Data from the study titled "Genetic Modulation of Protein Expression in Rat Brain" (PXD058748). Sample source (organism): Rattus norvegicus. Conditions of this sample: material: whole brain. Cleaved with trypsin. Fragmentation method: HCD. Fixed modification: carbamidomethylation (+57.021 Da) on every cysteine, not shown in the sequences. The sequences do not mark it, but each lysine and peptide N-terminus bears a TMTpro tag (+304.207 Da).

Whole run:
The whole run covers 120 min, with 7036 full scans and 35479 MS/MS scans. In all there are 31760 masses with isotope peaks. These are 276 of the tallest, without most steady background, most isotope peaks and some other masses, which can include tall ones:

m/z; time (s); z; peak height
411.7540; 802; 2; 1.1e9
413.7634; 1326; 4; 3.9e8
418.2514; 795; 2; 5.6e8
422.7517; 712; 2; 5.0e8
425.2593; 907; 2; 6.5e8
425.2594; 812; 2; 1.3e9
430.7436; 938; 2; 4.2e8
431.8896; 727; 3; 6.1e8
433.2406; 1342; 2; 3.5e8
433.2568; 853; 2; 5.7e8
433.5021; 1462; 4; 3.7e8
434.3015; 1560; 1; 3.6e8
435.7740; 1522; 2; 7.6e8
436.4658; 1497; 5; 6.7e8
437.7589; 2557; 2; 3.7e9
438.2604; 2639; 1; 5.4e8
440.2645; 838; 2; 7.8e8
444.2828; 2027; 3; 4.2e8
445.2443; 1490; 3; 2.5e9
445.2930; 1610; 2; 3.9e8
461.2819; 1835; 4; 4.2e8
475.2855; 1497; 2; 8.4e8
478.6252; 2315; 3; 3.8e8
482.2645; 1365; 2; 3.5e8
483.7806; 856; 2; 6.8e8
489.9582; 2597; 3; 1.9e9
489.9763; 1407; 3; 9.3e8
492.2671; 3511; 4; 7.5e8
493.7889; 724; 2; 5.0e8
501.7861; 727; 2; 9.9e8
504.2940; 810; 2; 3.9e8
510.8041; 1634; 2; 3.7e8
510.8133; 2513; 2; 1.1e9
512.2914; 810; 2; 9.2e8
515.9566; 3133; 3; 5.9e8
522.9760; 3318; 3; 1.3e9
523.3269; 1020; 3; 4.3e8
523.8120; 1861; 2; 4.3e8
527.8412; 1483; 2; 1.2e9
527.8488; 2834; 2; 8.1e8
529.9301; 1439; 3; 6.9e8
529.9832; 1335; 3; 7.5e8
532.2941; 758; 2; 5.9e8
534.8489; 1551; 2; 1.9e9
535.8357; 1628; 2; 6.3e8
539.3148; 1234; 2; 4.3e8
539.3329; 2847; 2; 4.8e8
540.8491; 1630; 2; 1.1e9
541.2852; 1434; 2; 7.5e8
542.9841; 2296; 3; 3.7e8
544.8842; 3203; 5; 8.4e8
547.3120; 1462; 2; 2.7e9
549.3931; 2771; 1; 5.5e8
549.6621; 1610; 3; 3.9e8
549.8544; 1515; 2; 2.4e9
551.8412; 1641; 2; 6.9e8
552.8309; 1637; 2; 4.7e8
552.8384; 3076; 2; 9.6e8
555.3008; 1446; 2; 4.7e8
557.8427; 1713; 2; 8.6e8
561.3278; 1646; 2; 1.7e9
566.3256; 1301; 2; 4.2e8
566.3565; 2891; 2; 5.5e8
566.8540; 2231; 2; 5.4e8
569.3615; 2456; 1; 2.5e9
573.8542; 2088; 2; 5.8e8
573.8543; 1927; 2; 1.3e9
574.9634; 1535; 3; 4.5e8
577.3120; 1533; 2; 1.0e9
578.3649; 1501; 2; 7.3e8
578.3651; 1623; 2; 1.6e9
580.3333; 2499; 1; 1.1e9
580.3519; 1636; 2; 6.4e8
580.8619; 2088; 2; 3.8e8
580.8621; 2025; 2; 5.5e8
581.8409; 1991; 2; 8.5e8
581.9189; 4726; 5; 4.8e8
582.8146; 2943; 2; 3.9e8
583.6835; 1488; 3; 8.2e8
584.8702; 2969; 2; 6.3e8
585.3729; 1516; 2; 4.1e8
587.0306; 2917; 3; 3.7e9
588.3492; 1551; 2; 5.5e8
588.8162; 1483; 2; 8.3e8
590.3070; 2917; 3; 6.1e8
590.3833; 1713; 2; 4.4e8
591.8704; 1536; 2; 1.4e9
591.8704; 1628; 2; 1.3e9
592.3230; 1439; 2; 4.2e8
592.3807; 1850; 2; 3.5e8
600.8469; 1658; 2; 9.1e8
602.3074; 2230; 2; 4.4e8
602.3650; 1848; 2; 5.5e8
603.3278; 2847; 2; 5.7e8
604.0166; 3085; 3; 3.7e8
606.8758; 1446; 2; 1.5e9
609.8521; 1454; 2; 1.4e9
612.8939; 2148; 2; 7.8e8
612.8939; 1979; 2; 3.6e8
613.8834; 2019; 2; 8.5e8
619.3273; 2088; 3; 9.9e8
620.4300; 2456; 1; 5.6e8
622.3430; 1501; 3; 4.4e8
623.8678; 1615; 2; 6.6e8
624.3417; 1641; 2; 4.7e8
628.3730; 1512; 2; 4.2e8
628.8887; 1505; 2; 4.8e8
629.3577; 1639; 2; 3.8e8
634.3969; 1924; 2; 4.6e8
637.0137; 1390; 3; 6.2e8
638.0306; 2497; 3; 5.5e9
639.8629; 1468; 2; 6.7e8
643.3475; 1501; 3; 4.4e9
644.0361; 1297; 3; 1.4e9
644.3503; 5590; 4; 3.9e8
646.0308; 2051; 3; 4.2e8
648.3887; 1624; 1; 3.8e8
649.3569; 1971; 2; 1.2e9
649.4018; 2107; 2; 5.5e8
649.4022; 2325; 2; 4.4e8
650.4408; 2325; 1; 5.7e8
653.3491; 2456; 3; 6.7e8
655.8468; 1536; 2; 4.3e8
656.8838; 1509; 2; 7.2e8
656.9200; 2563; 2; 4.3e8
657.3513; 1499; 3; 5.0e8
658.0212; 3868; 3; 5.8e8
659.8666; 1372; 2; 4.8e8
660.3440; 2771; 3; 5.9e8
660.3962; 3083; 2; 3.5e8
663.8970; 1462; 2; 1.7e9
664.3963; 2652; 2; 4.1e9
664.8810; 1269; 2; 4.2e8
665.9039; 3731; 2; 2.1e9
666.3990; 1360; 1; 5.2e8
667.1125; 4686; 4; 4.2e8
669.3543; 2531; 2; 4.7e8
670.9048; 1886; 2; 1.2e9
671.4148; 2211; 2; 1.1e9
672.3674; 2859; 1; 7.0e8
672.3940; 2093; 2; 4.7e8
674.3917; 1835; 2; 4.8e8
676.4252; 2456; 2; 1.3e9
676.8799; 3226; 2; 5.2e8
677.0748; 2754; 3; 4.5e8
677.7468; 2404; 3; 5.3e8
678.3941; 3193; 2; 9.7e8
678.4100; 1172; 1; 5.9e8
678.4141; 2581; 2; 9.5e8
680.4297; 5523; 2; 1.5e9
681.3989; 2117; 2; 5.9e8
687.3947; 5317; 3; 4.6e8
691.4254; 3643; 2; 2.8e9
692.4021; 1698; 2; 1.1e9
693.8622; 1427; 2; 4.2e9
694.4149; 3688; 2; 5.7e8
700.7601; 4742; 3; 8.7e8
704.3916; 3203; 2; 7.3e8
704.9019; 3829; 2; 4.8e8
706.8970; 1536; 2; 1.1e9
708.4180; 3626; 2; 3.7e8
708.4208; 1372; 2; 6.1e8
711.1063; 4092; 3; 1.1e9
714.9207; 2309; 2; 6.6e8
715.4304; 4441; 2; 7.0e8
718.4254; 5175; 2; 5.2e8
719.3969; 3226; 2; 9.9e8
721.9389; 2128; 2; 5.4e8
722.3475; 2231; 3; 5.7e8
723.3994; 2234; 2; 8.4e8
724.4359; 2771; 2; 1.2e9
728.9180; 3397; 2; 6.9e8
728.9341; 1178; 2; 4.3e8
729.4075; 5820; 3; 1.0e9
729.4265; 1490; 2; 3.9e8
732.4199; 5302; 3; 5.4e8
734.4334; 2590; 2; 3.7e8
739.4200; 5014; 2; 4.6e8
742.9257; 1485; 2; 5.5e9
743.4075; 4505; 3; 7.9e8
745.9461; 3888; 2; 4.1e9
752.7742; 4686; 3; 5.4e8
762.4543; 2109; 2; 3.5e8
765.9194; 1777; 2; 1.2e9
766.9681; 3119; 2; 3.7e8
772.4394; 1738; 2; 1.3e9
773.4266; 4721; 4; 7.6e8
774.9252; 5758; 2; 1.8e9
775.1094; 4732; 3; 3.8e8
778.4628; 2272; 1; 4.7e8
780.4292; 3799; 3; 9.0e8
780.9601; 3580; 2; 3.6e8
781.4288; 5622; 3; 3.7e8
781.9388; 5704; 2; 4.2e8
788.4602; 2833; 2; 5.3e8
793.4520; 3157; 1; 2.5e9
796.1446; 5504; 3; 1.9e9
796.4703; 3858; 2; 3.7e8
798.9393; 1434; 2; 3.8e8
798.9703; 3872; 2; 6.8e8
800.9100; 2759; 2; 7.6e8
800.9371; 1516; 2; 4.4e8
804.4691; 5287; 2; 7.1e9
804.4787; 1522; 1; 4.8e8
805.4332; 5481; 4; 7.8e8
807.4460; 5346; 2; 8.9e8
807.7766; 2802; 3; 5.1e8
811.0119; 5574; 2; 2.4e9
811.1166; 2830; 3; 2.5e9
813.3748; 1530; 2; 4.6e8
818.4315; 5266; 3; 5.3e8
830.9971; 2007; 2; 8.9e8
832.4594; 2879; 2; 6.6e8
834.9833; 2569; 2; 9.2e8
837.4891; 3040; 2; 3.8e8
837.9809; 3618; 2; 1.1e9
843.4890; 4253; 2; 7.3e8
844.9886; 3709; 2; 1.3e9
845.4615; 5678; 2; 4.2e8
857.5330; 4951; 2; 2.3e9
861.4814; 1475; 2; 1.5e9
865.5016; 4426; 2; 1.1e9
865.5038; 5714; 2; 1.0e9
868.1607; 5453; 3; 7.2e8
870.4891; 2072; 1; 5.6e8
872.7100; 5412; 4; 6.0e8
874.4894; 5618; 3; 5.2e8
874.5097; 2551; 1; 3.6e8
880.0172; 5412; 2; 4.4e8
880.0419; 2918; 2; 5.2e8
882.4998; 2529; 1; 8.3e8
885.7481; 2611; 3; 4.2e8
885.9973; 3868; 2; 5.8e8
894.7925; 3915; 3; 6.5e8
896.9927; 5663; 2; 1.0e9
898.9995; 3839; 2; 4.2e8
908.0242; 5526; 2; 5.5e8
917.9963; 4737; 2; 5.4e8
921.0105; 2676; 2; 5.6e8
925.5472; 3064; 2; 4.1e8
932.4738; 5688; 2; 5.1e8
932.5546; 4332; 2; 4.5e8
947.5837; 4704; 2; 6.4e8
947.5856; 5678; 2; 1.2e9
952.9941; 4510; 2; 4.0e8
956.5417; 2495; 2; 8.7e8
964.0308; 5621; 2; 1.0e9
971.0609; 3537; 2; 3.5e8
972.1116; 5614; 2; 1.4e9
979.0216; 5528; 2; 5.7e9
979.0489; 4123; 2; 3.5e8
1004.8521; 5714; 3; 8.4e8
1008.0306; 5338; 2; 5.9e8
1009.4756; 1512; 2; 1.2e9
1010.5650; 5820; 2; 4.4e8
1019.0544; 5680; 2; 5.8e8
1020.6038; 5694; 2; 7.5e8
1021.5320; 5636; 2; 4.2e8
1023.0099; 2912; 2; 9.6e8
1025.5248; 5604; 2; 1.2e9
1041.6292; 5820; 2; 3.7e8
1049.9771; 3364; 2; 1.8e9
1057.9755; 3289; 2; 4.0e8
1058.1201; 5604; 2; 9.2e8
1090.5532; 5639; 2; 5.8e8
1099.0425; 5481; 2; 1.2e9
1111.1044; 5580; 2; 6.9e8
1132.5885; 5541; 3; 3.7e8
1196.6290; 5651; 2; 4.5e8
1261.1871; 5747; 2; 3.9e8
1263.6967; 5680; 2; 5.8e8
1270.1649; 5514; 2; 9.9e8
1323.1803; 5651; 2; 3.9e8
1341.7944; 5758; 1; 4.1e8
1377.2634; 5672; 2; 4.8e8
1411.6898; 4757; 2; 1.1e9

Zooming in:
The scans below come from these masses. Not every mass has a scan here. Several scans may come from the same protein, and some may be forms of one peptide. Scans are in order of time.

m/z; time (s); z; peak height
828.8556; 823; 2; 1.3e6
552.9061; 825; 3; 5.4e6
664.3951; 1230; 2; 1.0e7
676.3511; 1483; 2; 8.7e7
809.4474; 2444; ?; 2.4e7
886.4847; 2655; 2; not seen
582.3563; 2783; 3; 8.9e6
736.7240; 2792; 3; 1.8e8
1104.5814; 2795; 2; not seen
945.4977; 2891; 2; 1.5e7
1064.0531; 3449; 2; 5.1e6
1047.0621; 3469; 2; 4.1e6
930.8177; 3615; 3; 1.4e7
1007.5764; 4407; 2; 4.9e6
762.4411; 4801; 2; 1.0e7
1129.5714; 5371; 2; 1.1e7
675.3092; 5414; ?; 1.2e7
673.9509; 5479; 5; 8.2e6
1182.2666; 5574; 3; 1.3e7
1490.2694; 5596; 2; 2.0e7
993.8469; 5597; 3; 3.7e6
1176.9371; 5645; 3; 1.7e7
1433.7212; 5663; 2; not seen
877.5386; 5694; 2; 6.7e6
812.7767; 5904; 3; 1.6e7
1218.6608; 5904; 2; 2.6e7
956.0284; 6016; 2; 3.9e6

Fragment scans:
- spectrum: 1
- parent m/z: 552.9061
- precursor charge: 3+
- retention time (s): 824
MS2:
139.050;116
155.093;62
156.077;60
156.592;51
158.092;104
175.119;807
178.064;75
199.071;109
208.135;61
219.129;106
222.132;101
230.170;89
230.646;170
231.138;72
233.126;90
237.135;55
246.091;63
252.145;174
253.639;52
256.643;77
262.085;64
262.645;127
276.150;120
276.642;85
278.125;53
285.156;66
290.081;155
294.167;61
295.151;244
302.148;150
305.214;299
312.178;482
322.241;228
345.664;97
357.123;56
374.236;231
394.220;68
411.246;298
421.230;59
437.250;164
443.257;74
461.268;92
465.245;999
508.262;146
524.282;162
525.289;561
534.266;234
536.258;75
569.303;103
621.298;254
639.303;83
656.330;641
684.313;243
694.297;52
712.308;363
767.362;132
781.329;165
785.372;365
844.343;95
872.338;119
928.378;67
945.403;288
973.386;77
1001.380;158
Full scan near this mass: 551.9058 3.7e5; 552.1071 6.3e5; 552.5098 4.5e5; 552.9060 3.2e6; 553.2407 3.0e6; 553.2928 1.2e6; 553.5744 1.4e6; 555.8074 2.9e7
Potential peptides:
1) CSCCEMNVHR: 99%
Source protein: Protein kinase C gamma type (Prkcg, P63319)
Annotation:
156.592  y2(2+)
158.092  y1-NH3
175.119  y1
237.135  internal VH
246.091  internal MN
262.085  internal CE-CO
290.081  internal CE
294.167  y2-H2O
295.151  y2-NH3
305.214  intact tag
312.178  y2
394.220  y3-NH3
411.246  y3
437.250  a1
465.245  b1
508.262  y4-NH3
524.282  a2
525.289  y4
534.266  b2-H2O
639.303  y5-NH3
656.330  y5
684.313  a3
694.297  b3-H2O
712.308  b3
767.362  y6-H2O
785.372  y6
844.343  a4
872.338  b4
928.378  y7-NH3
945.403  y7
973.386  a5
1001.380  b5

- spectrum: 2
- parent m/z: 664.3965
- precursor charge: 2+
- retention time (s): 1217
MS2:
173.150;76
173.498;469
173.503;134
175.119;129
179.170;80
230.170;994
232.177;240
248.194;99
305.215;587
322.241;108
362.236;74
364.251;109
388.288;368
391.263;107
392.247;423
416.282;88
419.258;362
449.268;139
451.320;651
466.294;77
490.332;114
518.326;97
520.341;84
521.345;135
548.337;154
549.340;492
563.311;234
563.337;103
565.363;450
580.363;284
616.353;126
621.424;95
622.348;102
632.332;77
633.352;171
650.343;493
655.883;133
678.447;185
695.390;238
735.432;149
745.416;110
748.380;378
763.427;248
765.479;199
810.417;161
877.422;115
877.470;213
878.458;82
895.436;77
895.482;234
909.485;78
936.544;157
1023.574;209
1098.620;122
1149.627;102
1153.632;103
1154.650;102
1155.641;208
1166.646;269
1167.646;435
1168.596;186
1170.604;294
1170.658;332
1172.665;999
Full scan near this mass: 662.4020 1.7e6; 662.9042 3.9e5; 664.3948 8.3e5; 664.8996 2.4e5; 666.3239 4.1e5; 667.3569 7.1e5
Potential peptides:
1) SGNSLNK: 99%
Source protein: Arf-GAP with GTPase, ANK repeat and PH domain-containing protein 2 (Agap2, Q8CGU4)
Annotation:
305.215  intact tag
364.251  a1
392.247  b1
449.268  b2
451.320  y1
548.337  y2-NH3
563.311  b3
565.363  y2
622.348  a4
632.332  b4-H2O
650.343  b4
655.883  precursor-NH3(2+)
678.447  y3
735.432  a5
745.416  b5-H2O
763.427  b5
765.479  y4
877.470  b6
936.544  y6

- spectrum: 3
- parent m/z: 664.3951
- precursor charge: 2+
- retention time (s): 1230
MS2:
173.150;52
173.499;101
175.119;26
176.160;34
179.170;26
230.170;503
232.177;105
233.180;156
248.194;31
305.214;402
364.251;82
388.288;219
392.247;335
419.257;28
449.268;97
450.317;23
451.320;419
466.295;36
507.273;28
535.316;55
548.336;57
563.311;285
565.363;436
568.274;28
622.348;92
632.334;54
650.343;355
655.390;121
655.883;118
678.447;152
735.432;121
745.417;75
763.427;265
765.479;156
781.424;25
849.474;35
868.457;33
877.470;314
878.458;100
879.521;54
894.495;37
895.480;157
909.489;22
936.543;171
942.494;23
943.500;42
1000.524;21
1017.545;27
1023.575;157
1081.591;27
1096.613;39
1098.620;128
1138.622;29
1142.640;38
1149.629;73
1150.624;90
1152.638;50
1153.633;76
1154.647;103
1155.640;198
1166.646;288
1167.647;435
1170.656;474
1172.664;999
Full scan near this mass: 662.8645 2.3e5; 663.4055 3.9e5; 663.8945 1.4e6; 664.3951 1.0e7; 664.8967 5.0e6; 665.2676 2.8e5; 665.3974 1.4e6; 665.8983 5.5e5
Same precursor as scan 2 and at about the same time. Shared peaks include that scan's b4, b5, b6, y1, y2, y3, y4 and y6.
Potential peptides:
1) SGNSLNK: 99%
Source protein: Arf-GAP with GTPase, ANK repeat and PH domain-containing protein 2 (Agap2, Q8CGU4)
Annotation:
305.214  intact tag
364.251  a1
392.247  b1
449.268  b2
451.320  y1
535.316  a3
548.336  y2-NH3
563.311  b3
565.363  y2
622.348  a4
632.334  b4-H2O
650.343  b4
655.390  precursor-H2O(2+)
655.883  precursor-NH3(2+)
678.447  y3
735.432  a5
745.417  b5-H2O
763.427  b5
765.479  y4
849.474  a6
877.470  b6
879.521  y5
936.543  y6

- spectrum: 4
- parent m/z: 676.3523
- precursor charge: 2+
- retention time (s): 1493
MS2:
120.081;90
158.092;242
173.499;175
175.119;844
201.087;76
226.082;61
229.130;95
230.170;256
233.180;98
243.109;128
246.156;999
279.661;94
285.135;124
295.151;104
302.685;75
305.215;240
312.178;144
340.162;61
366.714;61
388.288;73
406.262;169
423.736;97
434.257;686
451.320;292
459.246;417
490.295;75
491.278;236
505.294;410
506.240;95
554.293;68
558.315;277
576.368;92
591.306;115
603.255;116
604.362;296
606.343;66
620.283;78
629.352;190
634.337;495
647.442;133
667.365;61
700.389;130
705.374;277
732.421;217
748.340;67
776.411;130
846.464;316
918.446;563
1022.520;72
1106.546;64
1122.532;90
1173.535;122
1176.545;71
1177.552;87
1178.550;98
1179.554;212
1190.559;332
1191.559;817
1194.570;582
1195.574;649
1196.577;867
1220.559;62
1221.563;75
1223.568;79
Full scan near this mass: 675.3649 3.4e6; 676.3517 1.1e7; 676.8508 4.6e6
Potential peptides:
1) EGLQNMEAR: 99%
Source protein: Stress-induced-phosphoprotein 1 (Stip1, O35814)
Annotation:
158.092  y1-NH3
175.119  y1
229.130  y2-NH3
246.156  y2
305.215  intact tag
406.262  a1
434.257  b1
491.278  b2
506.240  y4
576.368  a3
603.255  y5-NH3
604.362  b3
620.283  y5
732.421  b4
748.340  y6
846.464  b5
918.446  y8
1106.546  b7

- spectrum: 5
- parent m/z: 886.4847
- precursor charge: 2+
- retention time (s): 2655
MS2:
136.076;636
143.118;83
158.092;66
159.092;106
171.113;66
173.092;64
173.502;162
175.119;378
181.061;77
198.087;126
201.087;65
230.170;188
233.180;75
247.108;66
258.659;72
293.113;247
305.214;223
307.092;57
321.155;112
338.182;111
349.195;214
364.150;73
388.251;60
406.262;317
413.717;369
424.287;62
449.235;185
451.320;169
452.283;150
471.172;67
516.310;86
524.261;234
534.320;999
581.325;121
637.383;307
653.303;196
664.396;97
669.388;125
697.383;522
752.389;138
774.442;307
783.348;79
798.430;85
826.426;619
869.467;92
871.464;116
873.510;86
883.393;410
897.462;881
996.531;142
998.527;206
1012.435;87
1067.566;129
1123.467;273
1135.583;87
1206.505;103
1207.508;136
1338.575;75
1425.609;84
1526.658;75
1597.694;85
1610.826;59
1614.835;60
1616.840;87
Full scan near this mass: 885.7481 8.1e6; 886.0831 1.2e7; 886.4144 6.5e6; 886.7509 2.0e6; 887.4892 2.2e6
Potential peptides:
1) FEGNFVHGEK: 90%
Source protein: Histone-lysine N-methyltransferase SETD7 (Setd7, A0A8I6A0F7)
Annotation:
305.214  intact tag
424.287  a1
451.320  y1
452.283  b1
581.325  b2
637.383  y3
752.389  b4
774.442  y4
873.510  y5
998.527  b6
1135.583  b7

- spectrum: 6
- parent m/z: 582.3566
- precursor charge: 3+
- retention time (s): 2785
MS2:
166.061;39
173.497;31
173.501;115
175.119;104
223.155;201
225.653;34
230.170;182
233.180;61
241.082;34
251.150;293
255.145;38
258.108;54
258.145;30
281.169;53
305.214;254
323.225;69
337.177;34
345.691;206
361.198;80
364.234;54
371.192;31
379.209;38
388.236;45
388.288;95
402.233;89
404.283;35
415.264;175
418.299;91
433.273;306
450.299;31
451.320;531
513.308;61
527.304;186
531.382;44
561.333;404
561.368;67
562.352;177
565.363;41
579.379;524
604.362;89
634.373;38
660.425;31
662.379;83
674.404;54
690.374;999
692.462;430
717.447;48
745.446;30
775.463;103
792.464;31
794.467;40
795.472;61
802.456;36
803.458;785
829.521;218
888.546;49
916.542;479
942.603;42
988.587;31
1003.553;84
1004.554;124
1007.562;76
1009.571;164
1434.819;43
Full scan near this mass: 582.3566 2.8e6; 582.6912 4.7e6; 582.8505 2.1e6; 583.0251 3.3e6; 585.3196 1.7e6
Potential peptides:
1) QQEIIHLQK: 99%
Source protein: GRIP and coiled-coil domain-containing protein 2 (Gcc2, D3ZZL9)
Annotation:
223.155  internal IH-CO
251.150  internal IH
258.108  internal QE
305.214  intact tag
364.234  internal IIH
371.192  internal QEI
379.209  internal HLQ
415.264  y4(2+)
433.273  b1
451.320  y1
527.304  b6(2+)
561.333  b2
561.368  y2-H2O
562.352  y2-NH3
579.379  y2
662.379  a3
690.374  b3
692.462  y3
775.463  a4
803.458  b4
829.521  y4
888.546  a5
916.542  b5
942.603  y5

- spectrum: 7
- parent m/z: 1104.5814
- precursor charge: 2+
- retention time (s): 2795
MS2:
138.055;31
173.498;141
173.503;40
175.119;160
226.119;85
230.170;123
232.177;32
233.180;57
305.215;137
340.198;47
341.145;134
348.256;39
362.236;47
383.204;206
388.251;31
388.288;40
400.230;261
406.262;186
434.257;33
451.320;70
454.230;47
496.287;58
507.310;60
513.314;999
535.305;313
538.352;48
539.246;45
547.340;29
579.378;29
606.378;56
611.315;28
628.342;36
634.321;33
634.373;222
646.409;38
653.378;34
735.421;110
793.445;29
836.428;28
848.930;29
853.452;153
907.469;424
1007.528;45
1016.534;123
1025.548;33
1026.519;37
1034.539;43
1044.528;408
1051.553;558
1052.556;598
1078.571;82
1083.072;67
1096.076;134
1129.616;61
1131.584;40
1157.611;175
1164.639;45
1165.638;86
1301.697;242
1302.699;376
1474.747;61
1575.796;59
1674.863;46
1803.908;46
Potential peptides:
1) TEVTGDHIPTPQDLPQR: 99%
Source protein: cAMP-regulated phosphoprotein 19 (Arpp19, Q712U5)
Annotation:
175.119  y1
226.119  internal PQ
305.215  intact tag
341.145  internal PQD
383.204  y3-NH3
400.230  y3
406.262  b1
454.230  internal PQDL
496.287  y4-NH3
507.310  a2
513.314  y4
535.305  b2
539.246  internal PTPQD
606.378  a3
611.315  y5-NH3
628.342  y5
634.373  b3
735.421  b4
836.428  y7-NH3
853.452  y7
907.469  b6
1016.534  a7
1026.519  b7-H2O
1044.528  b7
1051.553  y9
1052.556  y9 iso1
1096.076  precursor-NH3(2+)
1129.616  a8
1157.611  b8
1164.639  y10
1301.697  y11
1302.699  y11 iso1

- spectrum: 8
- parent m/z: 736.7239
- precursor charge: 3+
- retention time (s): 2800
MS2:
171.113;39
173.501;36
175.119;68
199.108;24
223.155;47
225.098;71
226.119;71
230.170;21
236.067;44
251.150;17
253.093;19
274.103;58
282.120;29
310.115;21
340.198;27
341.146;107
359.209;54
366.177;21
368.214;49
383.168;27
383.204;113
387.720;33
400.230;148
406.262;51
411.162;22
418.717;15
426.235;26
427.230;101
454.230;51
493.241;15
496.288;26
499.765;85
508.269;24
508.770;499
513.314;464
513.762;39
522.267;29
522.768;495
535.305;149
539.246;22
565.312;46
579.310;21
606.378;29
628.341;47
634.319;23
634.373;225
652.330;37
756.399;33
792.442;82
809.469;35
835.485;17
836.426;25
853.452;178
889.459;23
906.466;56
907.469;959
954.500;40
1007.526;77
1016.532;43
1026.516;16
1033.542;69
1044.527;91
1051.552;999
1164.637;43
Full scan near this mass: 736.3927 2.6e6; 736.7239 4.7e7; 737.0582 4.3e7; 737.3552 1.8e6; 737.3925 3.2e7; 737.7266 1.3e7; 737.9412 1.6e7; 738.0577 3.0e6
Same neutral mass as scan 7, in a different charge state and at about the same time. Shared peaks include that scan's b7, y1, y3, y4, y5, y7, y9 and y10.
Potential peptides:
1) TEVTGDHIPTPQDLPQR: 99%
Source protein: cAMP-regulated phosphoprotein 19 (Arpp19, Q712U5)
Annotation:
171.113  internal PT-CO
175.119  y1
199.108  internal PT
223.155  internal HI-CO
225.098  internal DH-CO
226.119  internal PQ
251.150  internal HI
253.093  internal DH
274.103  internal TGD
310.115  internal GDH
341.146  internal PQD
366.177  internal DHI
383.204  y3-NH3
400.230  y3
406.262  b1
411.162  internal TGDH
418.717  y7-NH3(2+)
427.230  y7(2+)
454.230  internal PQDL
496.288  y4-NH3
513.314  y4
513.762  b7-H2O(2+)
522.768  b7(2+)
535.305  b2
539.246  internal PTPQD
579.310  b8(2+)
606.378  a3
628.341  y5
634.373  b3
652.330  internal PTPQDL
756.399  y6
792.442  b5
836.426  y7-NH3
853.452  y7
889.459  b6-H2O
907.469  b6
954.500  y8
1016.532  a7
1026.516  b7-H2O
1033.542  y9-H2O
1044.527  b7
1051.552  y9
1164.637  y10

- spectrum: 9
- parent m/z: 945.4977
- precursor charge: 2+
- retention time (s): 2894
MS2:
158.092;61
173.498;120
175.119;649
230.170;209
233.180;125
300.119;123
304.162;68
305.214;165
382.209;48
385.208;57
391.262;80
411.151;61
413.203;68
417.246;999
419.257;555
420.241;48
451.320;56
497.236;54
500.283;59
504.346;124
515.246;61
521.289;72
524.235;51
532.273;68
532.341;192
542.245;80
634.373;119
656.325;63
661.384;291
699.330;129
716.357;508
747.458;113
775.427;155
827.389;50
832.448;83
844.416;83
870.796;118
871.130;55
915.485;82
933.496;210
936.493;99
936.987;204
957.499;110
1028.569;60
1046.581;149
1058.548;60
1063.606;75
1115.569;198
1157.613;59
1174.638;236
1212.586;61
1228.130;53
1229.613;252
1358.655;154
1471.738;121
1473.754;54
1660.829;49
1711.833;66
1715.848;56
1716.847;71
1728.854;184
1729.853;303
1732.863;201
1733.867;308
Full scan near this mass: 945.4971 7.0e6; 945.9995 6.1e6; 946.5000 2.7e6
Potential peptides:
1) NLENGTLQPSDLER: 99%
Source protein: Serine/threonine-protein kinase 24 (Stk24, B0LT89)
Annotation:
158.092  y1-NH3
175.119  y1
300.119  internal PSD
304.162  y2
305.214  intact tag
391.262  a1
413.203  internal PSDL
417.246  y3
419.257  b1
504.346  a2
515.246  y4-NH3
532.273  y4
532.341  b2
542.245  internal PSDLE
661.384  b3
699.330  y6-NH3
716.357  y6
775.427  b4
827.389  y7-NH3
832.448  b5
844.416  y7
915.485  b6-H2O
933.496  b6
936.493  precursor-H2O(2+)
936.987  precursor-NH3(2+)
957.499  y8
1028.569  b7-H2O
1046.581  b7
1058.548  y9
1115.569  y10
1157.613  b8-NH3
1174.638  b8
1212.586  y11-NH3
1229.613  y11
1358.655  y12
1471.738  y13
1473.754  b11

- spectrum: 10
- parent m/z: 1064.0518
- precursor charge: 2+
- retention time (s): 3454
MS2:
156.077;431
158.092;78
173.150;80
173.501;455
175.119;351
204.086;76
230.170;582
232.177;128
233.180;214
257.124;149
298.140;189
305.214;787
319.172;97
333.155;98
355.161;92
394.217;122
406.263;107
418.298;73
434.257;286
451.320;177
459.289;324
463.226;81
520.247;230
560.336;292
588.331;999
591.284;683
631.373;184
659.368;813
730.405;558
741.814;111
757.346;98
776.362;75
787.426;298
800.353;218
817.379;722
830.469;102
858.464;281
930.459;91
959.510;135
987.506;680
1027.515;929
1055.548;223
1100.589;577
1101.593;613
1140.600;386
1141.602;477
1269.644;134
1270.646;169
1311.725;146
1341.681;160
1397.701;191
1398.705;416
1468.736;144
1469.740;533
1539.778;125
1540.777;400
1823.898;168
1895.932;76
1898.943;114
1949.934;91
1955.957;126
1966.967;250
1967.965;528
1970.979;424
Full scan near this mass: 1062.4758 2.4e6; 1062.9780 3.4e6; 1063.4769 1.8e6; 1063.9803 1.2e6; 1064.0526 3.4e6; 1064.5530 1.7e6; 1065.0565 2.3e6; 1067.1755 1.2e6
Potential peptides:
1) PGEAAGAELPLPEAGGSGSR: 99%
Source protein: NAC alpha domain containing (Nacad, A0ABK0L8A8)
Annotation:
158.092  y1-NH3
175.119  y1
298.140  internal PEA
305.214  intact tag
319.172  y3
355.161  internal PEAG
459.289  b2
463.226  y5
520.247  y6
560.336  a3
588.331  b3
591.284  y7
631.373  a4
659.368  b4
730.405  b5
787.426  b6
800.353  y9-NH3
817.379  y9
830.469  a7
858.464  b7
930.459  y10
959.510  a8
987.506  b8
1027.515  y11
1055.548  precursor-NH3(2+)
1100.589  b9
1101.593  b9 iso1
1140.600  y12
1141.602  y12 iso1
1269.644  y13
1270.646  y13 iso1
1397.701  y15
1468.736  y16
1539.778  y17

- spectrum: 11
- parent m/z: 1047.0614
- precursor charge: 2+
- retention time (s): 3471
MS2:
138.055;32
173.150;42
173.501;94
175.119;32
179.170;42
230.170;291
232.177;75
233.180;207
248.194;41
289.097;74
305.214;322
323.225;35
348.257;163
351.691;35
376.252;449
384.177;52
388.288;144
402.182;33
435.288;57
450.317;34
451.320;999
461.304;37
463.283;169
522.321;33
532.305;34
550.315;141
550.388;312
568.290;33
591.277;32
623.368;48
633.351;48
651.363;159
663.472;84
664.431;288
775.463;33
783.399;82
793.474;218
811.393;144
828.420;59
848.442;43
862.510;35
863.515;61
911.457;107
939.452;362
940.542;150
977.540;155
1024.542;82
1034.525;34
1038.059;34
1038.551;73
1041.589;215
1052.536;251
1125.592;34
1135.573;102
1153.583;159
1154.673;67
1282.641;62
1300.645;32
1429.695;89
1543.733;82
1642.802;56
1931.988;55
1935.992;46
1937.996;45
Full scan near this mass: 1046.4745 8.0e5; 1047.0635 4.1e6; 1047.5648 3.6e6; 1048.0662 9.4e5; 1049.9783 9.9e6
Potential peptides:
1) ASSTCQLTFENVK: 99%
Source protein: Short/branched chain specific acyl-CoA dehydrogenase, mitochondrial (Acadsb, P70584)
Annotation:
289.097  internal CQ
305.214  intact tag
348.257  a1
376.252  b1
402.182  internal CQL
435.288  a2
451.320  y1
463.283  b2
522.321  a3
532.305  b3-H2O
550.315  b3
550.388  y2
623.368  a4
633.351  b4-H2O
651.363  b4
664.431  y3
775.463  y4-H2O
783.399  a5
793.474  y4
811.393  b5
911.457  a6
939.452  b6
940.542  y5
1024.542  a7
1034.525  b7-H2O
1038.059  precursor-H2O(2+)
1038.551  precursor-NH3(2+)
1041.589  y6
1052.536  b7
1125.592  a8
1135.573  b8-H2O
1153.583  b8
1154.673  y7
1282.641  b9-H2O
1300.645  b9
1429.695  b10
1543.733  b11
1642.802  b12

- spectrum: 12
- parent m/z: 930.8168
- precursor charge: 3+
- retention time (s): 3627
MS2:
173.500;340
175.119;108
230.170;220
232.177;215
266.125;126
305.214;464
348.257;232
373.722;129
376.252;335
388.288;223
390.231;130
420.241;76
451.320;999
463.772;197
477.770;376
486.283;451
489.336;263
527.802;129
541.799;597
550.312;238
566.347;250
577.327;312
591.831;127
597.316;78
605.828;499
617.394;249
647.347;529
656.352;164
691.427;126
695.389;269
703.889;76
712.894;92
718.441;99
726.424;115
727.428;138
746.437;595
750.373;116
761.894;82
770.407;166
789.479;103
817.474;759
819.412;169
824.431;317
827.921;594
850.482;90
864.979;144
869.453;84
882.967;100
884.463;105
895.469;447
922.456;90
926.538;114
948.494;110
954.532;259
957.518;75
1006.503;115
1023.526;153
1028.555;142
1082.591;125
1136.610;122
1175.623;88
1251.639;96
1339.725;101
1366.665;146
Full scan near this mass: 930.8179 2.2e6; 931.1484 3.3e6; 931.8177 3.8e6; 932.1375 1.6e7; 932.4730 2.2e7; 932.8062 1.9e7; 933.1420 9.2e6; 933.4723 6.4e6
Potential peptides:
1) ALQEAHQQTLDDLQAEEDK: 99%
Source protein: Myosin-4 (Myh4, Q29RW1) (or a close relative)
Annotation:
266.125  internal HQ
305.214  intact tag
348.257  a1
376.252  b1
451.320  y1
477.770  b6(2+)
489.336  b2
541.799  b7(2+)
566.347  y2
597.316  b8-NH3(2+)
605.828  b8(2+)
617.394  b3
647.347  b9-H2O(2+)
656.352  b9(2+)
695.389  y3
703.889  b10-H2O(2+)
712.894  b10(2+)
718.441  a4
746.437  b4
761.894  b11-NH3(2+)
770.407  b11(2+)
789.479  a5
817.474  b5
819.412  b12-NH3(2+)
824.431  y4
827.921  b12(2+)
884.463  b13(2+)
895.469  y5
926.538  a6
948.494  b14(2+)
954.532  b6
1006.503  y6-NH3
1023.526  y6
1082.591  b7
1136.610  y7
1251.639  y8
1366.665  y9

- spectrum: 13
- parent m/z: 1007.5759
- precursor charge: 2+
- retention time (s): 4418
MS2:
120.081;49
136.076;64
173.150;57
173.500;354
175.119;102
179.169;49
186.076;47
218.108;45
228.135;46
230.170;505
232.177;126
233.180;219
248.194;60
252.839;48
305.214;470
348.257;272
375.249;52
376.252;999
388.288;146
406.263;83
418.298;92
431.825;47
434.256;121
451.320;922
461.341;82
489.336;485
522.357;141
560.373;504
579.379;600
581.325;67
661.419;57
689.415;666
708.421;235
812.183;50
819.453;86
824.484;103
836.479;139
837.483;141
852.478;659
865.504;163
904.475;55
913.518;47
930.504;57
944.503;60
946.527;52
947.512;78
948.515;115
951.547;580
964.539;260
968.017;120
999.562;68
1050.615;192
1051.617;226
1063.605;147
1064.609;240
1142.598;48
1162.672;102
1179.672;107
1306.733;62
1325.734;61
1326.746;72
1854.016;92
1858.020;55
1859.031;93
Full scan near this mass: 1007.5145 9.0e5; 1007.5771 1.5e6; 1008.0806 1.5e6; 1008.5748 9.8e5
Potential peptides:
1) ALAEYVVQQEGAK: 99%
Source protein: Fatty acyl-CoA reductase 1 (Far1, Q66H50)
Annotation:
136.076  imm. Y
228.135  internal VQ
305.214  intact tag
348.257  a1
376.252  b1
451.320  y1
461.341  a2
489.336  b2
522.357  y2
560.373  b3
579.379  y3
661.419  a4
689.415  b4
708.421  y4
819.453  y5-NH3
824.484  a5
836.479  y5
837.483  y5 iso1
852.478  b5
946.527  y6-H2O
947.512  y6-NH3
951.547  b6
964.539  y6
1050.615  b7
1051.617  b7 iso1
1063.605  y7
1162.672  y8
1306.733  b9
1325.734  y9
1326.746  y9 iso1

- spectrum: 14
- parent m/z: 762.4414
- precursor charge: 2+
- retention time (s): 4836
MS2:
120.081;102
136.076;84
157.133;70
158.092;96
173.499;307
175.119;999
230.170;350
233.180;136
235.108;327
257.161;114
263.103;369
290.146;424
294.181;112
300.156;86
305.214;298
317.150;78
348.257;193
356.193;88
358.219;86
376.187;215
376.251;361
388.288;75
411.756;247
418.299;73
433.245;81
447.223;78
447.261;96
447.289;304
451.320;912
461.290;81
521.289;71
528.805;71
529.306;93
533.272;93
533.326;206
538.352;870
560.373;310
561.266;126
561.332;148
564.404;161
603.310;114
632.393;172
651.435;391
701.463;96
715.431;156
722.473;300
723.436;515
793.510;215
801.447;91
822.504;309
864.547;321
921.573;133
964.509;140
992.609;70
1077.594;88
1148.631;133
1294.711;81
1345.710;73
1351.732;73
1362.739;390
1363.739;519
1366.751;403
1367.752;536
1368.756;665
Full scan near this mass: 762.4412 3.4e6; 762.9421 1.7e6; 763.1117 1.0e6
Potential peptides:
1) AALYVVAIEDR: 99%
Source protein: Protein arginine methyltransferase 8 (Prmt8, A0ABK0M8P3)
Annotation:
136.076  imm. Y
158.092  y1-NH3
175.119  y1
290.146  y2
305.214  intact tag
348.257  a1
376.251  b1
433.245  internal YVVA
447.261  internal ALYV
447.289  b2
560.373  b3
603.310  y5
723.436  b4
801.447  y7
822.504  b5
921.573  b6
964.509  y8
992.609  b7
1077.594  y9
1148.631  y10

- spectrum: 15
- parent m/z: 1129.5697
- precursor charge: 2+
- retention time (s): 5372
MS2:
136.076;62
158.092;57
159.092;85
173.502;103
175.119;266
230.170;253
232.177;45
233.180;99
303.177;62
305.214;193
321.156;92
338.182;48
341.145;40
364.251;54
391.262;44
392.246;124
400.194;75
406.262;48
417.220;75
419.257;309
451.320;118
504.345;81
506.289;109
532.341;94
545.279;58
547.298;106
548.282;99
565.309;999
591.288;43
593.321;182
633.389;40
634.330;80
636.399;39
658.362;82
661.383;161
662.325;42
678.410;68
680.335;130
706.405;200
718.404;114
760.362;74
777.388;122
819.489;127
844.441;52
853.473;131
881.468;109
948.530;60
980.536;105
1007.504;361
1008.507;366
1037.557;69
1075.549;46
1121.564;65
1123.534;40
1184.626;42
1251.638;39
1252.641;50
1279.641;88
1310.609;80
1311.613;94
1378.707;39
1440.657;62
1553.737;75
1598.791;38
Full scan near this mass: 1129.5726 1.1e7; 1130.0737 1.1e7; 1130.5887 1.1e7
Potential peptides:
1) SNSLLESTDYWLQNQR: 99%
Source protein: A-kinase anchor protein SPHKAP (Sphkap, P0C6C0)
Annotation:
136.076  imm. Y
158.092  y1-NH3
159.092  imm. W
175.119  y1
303.177  y2
305.214  intact tag
364.251  a1
392.246  b1
400.194  y3-NH3
417.220  y3
506.289  b2
545.279  y4
591.288  internal YWLQ
593.321  b3
658.362  y5
678.410  a4
706.405  b4
819.489  b5
844.441  y6
948.530  b6
1007.504  y7
1008.507  y7 iso1
1251.638  b9
1252.641  b9 iso1
1310.609  y10
1311.613  y10 iso1

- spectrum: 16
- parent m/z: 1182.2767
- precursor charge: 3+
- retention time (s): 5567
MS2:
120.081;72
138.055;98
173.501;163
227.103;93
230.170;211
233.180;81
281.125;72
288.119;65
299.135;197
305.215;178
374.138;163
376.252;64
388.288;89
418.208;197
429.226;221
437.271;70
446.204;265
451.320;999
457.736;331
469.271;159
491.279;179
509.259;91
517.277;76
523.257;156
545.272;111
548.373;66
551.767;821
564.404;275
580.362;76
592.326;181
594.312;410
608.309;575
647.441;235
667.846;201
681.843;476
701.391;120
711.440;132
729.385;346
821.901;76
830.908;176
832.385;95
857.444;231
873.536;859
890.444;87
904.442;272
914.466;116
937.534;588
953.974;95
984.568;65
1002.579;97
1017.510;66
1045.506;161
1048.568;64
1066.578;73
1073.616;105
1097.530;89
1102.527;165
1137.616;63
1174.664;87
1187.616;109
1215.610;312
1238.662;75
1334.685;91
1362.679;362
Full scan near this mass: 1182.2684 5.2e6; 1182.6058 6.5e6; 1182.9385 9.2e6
Potential peptides:
1) GETHQGMGLFPSNFVTADLTAEPEM[+15.9949]IK: 90%
Source protein: RCG55706 (Stam, A0A0G2K9W6)
Annotation:
120.081  imm. F
227.103  internal EP
281.125  internal PSN-H2O
288.119  internal TAD
299.135  internal PSN
305.215  intact tag
374.138  internal PEM[+15.9949]
429.226  b5(2+)
437.271  y5-CH4SO(2+)
446.204  internal FPSN
451.320  y1
457.736  b6(2+)
469.271  y5(2+)
491.279  b2
523.257  b7(2+)
545.272  internal PSNFV
551.767  b8(2+)
564.404  y2
592.326  b3
608.309  b9(2+)
647.441  y3-CH4SO
681.843  b10(2+)
701.391  a4
711.440  y3
729.385  b4
821.901  b13-H2O(2+)
830.908  b13(2+)
857.444  b5
873.536  y5-CH4SO
904.442  b14(2+)
914.466  b6
937.534  y5
953.974  b15(2+)
1002.579  y6-CH4SO
1017.510  a7
1045.506  b7
1048.568  y6-H2O
1066.578  y6
1073.616  y7-CH4SO
1097.530  b18(2+)
1102.527  b8
1137.616  y7
1174.664  y8-CH4SO
1187.616  a9
1215.610  b9
1238.662  y8
1334.685  a10
1362.679  b10

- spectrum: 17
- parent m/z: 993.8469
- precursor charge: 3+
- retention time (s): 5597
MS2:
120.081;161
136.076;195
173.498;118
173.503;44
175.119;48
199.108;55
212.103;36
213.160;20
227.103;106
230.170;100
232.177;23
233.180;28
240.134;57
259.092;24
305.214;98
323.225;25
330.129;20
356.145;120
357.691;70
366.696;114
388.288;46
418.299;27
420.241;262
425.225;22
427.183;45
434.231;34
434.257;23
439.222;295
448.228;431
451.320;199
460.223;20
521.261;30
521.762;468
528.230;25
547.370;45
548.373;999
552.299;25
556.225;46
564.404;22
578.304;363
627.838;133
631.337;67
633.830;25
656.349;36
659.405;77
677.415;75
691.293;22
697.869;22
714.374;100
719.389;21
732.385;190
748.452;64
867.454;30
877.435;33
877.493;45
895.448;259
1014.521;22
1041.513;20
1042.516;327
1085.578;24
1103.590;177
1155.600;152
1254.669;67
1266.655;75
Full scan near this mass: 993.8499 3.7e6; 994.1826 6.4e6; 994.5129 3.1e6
Potential peptides:
1) DPNTYFIVGTAMVYPEEAEPK: 99%
Source protein: DNA damage-binding protein 1 (Ddb1, Q9ESW0)
Annotation:
120.081  imm. F
136.076  imm. Y
199.108  internal PE-CO
212.103  internal PN
213.160  internal IV
227.103  internal PE
259.092  internal EE
305.214  intact tag
330.129  internal EEA
356.145  internal PEE
420.241  b1
427.183  internal PEEA
451.320  y1
548.373  y2
552.299  y7(2+)
556.225  internal PEEAE
631.337  b3
633.830  y8(2+)
659.405  y3-H2O
677.415  y3
714.374  b4-H2O
732.385  b4
748.452  y4
867.454  a5
877.435  b5-H2O
877.493  y5
895.448  b5
1014.521  a6
1042.516  b6
1085.578  y7-H2O
1103.590  y7
1155.600  b7
1254.669  b8
1266.655  y8

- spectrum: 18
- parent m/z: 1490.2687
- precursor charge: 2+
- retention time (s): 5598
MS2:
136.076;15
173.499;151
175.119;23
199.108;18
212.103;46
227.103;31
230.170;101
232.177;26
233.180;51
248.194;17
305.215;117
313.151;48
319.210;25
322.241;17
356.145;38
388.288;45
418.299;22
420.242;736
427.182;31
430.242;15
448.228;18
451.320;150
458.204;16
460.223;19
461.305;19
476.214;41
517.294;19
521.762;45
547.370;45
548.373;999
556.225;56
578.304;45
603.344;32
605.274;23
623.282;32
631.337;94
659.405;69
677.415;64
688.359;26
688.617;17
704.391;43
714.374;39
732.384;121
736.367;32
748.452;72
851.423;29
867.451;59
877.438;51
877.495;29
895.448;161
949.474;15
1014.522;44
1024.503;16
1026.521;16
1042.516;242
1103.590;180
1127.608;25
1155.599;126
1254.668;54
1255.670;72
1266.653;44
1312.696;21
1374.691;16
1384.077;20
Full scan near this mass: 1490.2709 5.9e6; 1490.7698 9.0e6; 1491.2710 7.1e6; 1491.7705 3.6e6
The same neutral mass as scan 17, at another charge and at about the same time. Recurring here: scan 17's b8, y1, y2, y3, y4, y5, y7 and y8.
Potential peptides:
1) DPNTYFIVGTAMVYPEEAEPK: 99%
Source protein: DNA damage-binding protein 1 (Ddb1, Q9ESW0)
Annotation:
136.076  imm. Y
199.108  internal PE-CO
212.103  internal PN
227.103  internal PE
305.215  intact tag
313.151  internal PNT
356.145  internal PEE
420.242  b1
427.182  internal PEEA
451.320  y1
476.214  internal PNTY
517.294  b2
548.373  y2
556.225  internal PEEAE
603.344  a3
623.282  internal PNTYF
631.337  b3
659.405  y3-H2O
677.415  y3
704.391  a4
714.374  b4-H2O
732.384  b4
736.367  internal PNTYFI
748.452  y4
867.451  a5
877.438  b5-H2O
877.495  y5
895.448  b5
1014.522  a6
1024.503  b6-H2O
1042.516  b6
1103.590  y7
1127.608  a7
1155.599  b7
1254.668  b8
1255.670  b8 iso1
1266.653  y8

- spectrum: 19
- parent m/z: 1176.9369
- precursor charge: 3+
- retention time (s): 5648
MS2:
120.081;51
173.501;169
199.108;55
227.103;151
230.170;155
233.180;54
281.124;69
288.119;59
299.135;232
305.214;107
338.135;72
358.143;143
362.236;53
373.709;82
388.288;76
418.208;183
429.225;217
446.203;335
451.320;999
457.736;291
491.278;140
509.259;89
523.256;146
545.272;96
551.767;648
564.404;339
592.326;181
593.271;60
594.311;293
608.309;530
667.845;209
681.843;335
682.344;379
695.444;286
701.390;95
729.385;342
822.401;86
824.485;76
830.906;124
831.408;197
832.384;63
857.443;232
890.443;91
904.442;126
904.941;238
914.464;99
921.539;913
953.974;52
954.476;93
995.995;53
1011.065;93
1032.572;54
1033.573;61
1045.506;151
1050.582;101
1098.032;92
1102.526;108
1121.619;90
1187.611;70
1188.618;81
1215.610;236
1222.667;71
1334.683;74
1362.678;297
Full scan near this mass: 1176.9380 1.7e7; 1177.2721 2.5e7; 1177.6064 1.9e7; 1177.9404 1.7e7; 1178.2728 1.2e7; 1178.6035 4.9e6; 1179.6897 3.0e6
Against scan 16, the neutral mass is about 16.02 Da lighter. The peaks in common include scan 16's b9(2+), b10, b10(2+), b13(2+), b14(2+), b15(2+), y1 and y2. Shifted by that mass: scan 16's y6 to 1050.582, y7 to 1121.619, y8 to 1222.667.
Potential peptides:
1) GETHQGMGLFPSNFVTADLTAEPEMIK: 99%
Source protein: RCG55706 (Stam, A0A0G2K9W6)
Annotation:
120.081  imm. F
199.108  internal EP-CO
227.103  internal EP
281.124  internal PSN-H2O
288.119  internal TAD
299.135  internal PSN
305.214  intact tag
358.143  internal PEM
362.236  b1
429.225  b5(2+)
446.203  internal FPSN
451.320  y1
457.736  b6(2+)
491.278  b2
523.256  b7(2+)
545.272  internal PSNFV
551.767  b8(2+)
564.404  y2
592.326  b3
608.309  b9(2+)
681.843  b10(2+)
682.344  b10(2+) iso1
695.444  y3
701.390  a4
729.385  b4
822.401  b13-NH3(2+)
824.485  y4
830.906  b13(2+)
831.408  b13(2+) iso1
857.443  b5
904.442  b14(2+)
904.941  b14(2+) iso1
914.464  b6
921.539  y5
953.974  b15(2+)
954.476  b15(2+) iso1
1032.572  y6-H2O
1033.573  y6-H2O iso1
1045.506  b7
1050.582  y6
1102.526  b8
1121.619  y7
1187.611  a9
1188.618  a9 iso1
1215.610  b9
1222.667  y8
1334.683  a10
1362.678  b10

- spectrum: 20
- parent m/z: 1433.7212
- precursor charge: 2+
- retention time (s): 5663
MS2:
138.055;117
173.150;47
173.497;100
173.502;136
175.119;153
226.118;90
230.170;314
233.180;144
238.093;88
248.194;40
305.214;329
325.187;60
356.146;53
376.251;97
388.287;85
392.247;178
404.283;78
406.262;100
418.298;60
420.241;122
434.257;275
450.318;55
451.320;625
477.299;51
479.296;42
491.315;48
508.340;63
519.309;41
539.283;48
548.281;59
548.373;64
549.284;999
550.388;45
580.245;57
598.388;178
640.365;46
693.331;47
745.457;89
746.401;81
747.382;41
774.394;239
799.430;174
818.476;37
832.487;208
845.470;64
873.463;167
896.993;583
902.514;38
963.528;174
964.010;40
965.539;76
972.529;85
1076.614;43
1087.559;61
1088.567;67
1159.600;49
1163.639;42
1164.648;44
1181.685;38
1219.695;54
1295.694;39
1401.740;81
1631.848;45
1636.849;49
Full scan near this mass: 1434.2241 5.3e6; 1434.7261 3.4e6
Potential peptides:
1) EDPQVVDATENSNSIMSFFK: 99%
Source protein: Breast carcinoma-amplified sequence 1 homolog (Bcas1, Q3ZB98)
Annotation:
226.118  internal PQ
305.214  intact tag
325.187  internal PQV
406.262  a1
434.257  b1
451.320  y1
539.283  internal PQVVD
549.284  b2
598.388  y2
745.457  y3
746.401  a4
774.394  b4
832.487  y4
845.470  a5
873.463  b5
963.528  y5
972.529  b6
1076.614  y6
1087.559  b7
1088.567  b7 iso1
1163.639  y7
1164.648  y7 iso1

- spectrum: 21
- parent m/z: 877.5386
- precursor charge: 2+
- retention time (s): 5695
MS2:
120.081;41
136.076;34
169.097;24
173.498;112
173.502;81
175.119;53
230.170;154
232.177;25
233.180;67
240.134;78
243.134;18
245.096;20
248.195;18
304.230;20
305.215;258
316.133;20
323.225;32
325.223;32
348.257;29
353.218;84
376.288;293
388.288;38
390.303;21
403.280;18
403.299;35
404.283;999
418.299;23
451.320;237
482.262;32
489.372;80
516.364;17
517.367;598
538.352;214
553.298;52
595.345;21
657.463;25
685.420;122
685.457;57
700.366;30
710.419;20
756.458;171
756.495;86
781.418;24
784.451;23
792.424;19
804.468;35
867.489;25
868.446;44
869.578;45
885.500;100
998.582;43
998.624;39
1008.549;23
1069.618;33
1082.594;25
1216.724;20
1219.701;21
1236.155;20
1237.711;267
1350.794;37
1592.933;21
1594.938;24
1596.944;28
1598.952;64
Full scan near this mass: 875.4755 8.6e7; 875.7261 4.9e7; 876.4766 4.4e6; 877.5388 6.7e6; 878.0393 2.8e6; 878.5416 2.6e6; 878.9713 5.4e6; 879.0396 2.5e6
Potential peptides:
1) VIPAALEAFSK: 99%
Source protein: Haloacid dehalogenase like hydrolase domain containing 5 (Hdhd5, D3ZQB6)
Annotation:
120.081  imm. F
169.097  internal PA
240.134  internal PAA
243.134  internal LE
305.215  intact tag
353.218  internal IPAA
376.288  a1
404.283  b1
451.320  y1
482.262  internal PAALE
489.372  a2
517.367  b2
538.352  y2
553.298  internal PAALEA
657.463  a4
685.420  y3
685.457  b4
756.458  y4
756.495  b5
867.489  y5-H2O
869.578  b6
885.500  y5
998.582  y6
998.624  b7
1069.618  y7
1216.724  b9
1219.701  y9-H2O
1237.711  y9
1350.794  y10

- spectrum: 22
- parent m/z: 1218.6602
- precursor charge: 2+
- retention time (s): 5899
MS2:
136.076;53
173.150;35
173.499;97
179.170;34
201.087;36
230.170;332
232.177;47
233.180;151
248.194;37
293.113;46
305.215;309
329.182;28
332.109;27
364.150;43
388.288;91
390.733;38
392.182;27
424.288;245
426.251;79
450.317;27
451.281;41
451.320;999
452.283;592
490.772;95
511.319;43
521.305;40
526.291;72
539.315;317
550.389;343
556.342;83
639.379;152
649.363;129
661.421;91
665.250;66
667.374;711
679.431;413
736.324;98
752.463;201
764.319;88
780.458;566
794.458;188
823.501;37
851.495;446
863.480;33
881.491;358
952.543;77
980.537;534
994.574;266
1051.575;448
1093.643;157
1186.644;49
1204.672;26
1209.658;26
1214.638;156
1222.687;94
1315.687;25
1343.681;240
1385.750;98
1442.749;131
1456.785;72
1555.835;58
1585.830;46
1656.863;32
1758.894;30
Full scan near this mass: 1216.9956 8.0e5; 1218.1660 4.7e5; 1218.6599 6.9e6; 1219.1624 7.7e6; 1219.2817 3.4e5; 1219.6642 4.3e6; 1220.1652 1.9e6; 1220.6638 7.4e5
Potential peptides:
1) FSQLAEAYEVLSDEVK: 99%
Source protein: DnaJ homolog subfamily A member 3, mitochondrial (Dnaja3, A6K4R9)
Annotation:
136.076  imm. Y
201.087  internal AE
293.113  internal YE
305.215  intact tag
329.182  internal SQL
332.109  internal SDE
364.150  internal EAY
392.182  internal YEV
424.288  a1
451.320  y1
452.283  b1
511.319  a2
521.305  b2-H2O
539.315  b2
550.389  y2
639.379  a3
649.363  b3-H2O
661.421  y3-H2O
667.374  b3
679.431  y3
752.463  a4
780.458  b4
794.458  y4
823.501  a5
851.495  b5
863.480  y5-H2O
881.491  y5
952.543  a6
980.537  b6
994.574  y6
1051.575  b7
1093.643  y7
1186.644  a8
1204.672  y8-H2O
1209.658  precursor-H2O(2+)
1214.638  b8
1222.687  y8
1315.687  a9
1343.681  b9
1385.750  y9
1442.749  b10
1456.785  y10
1555.835  b11
1585.830  y11
1656.863  y12

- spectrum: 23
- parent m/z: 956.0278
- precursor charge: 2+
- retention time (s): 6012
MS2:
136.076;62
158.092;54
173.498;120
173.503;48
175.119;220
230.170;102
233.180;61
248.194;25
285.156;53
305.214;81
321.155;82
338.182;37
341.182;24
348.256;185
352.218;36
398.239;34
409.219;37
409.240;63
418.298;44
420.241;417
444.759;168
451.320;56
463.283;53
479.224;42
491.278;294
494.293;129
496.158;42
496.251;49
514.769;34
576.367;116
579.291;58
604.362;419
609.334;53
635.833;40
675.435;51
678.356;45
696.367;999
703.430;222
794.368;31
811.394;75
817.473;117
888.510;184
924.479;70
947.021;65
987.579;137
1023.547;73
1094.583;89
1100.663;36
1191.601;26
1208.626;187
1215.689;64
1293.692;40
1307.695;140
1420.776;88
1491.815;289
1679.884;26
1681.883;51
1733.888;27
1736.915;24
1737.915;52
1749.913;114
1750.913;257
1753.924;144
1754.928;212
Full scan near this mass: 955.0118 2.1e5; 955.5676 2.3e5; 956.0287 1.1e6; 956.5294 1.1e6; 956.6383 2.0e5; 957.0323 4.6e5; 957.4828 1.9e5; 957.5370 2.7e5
Potential peptides:
1) DALVNAVIDSLSAYR: 99%
Source protein: SEC24 homolog A, COPII coat complex component (Sec24a, D3ZZA8)
Annotation:
136.076  imm. Y
158.092  y1-NH3
175.119  y1
285.156  internal VNA
305.214  intact tag
321.155  y2-NH3
338.182  y2
398.239  internal ALVN
409.219  y3
420.241  b1
463.283  a2
479.224  y4-NH3
491.278  b2
496.251  y4
576.367  a3
604.362  b3
609.334  y5
675.435  a4
678.356  y6-H2O
696.367  y6
703.430  b4
794.368  y7-NH3
811.394  y7
817.473  b5
888.510  b6
924.479  y8
947.021  precursor-H2O(2+)
987.579  b7
1023.547  y9
1094.583  y10
1100.663  b8
1191.601  y11-NH3
1208.626  y11
1215.689  b9
1307.695  y12
1420.776  y13
1491.815  y14

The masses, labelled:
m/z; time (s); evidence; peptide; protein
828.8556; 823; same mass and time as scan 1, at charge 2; CSCCEMNVHR; Prkcg
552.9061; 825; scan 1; CSCCEMNVHR; Prkcg
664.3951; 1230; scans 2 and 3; SGNSLNK; Agap2
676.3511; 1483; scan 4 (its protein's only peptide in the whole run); EGLQNMEAR; Stip1 (rests on one peptide)
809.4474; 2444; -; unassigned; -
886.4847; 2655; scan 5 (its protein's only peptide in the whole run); FEGNFVHGEK; Setd7 (rests on one peptide)
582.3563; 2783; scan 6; QQEIIHLQK; Gcc2
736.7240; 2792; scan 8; TEVTGDHIPTPQDLPQR; Arpp19
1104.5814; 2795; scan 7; TEVTGDHIPTPQDLPQR; Arpp19
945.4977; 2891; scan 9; NLENGTLQPSDLER; Stk24
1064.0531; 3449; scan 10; PGEAAGAELPLPEAGGSGSR; Nacad
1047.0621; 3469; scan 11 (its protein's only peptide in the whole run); ASSTCQLTFENVK; Acadsb (rests on one peptide)
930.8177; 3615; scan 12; ALQEAHQQTLDDLQAEEDK; Myh4 (or a close relative)
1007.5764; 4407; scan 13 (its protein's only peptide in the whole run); ALAEYVVQQEGAK; Far1 (rests on one peptide)
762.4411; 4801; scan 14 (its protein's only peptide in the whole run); AALYVVAIEDR; Prmt8 (rests on one peptide)
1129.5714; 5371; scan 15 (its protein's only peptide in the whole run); SNSLLESTDYWLQNQR; Sphkap (rests on one peptide)
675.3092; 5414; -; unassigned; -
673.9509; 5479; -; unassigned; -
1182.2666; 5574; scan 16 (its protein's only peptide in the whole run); GETHQGMGLFPSNFVTADLTAEPEM[+15.9949]IK; Stam (rests on one peptide)
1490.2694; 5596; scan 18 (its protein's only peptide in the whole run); DPNTYFIVGTAMVYPEEAEPK; Ddb1 (rests on one peptide)
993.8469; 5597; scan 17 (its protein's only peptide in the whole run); DPNTYFIVGTAMVYPEEAEPK; Ddb1 (rests on one peptide)
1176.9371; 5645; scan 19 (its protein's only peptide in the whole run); GETHQGMGLFPSNFVTADLTAEPEMIK; Stam (rests on one peptide)
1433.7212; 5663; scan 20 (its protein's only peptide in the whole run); EDPQVVDATENSNSIMSFFK; Bcas1 (rests on one peptide)
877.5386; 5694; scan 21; VIPAALEAFSK; Hdhd5
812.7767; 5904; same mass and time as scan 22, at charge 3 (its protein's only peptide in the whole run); FSQLAEAYEVLSDEVK; Dnaja3 (rests on one peptide)
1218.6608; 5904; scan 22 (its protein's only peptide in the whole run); FSQLAEAYEVLSDEVK; Dnaja3 (rests on one peptide)
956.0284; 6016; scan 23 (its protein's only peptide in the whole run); DALVNAVIDSLSAYR; Sec24a (rests on one peptide)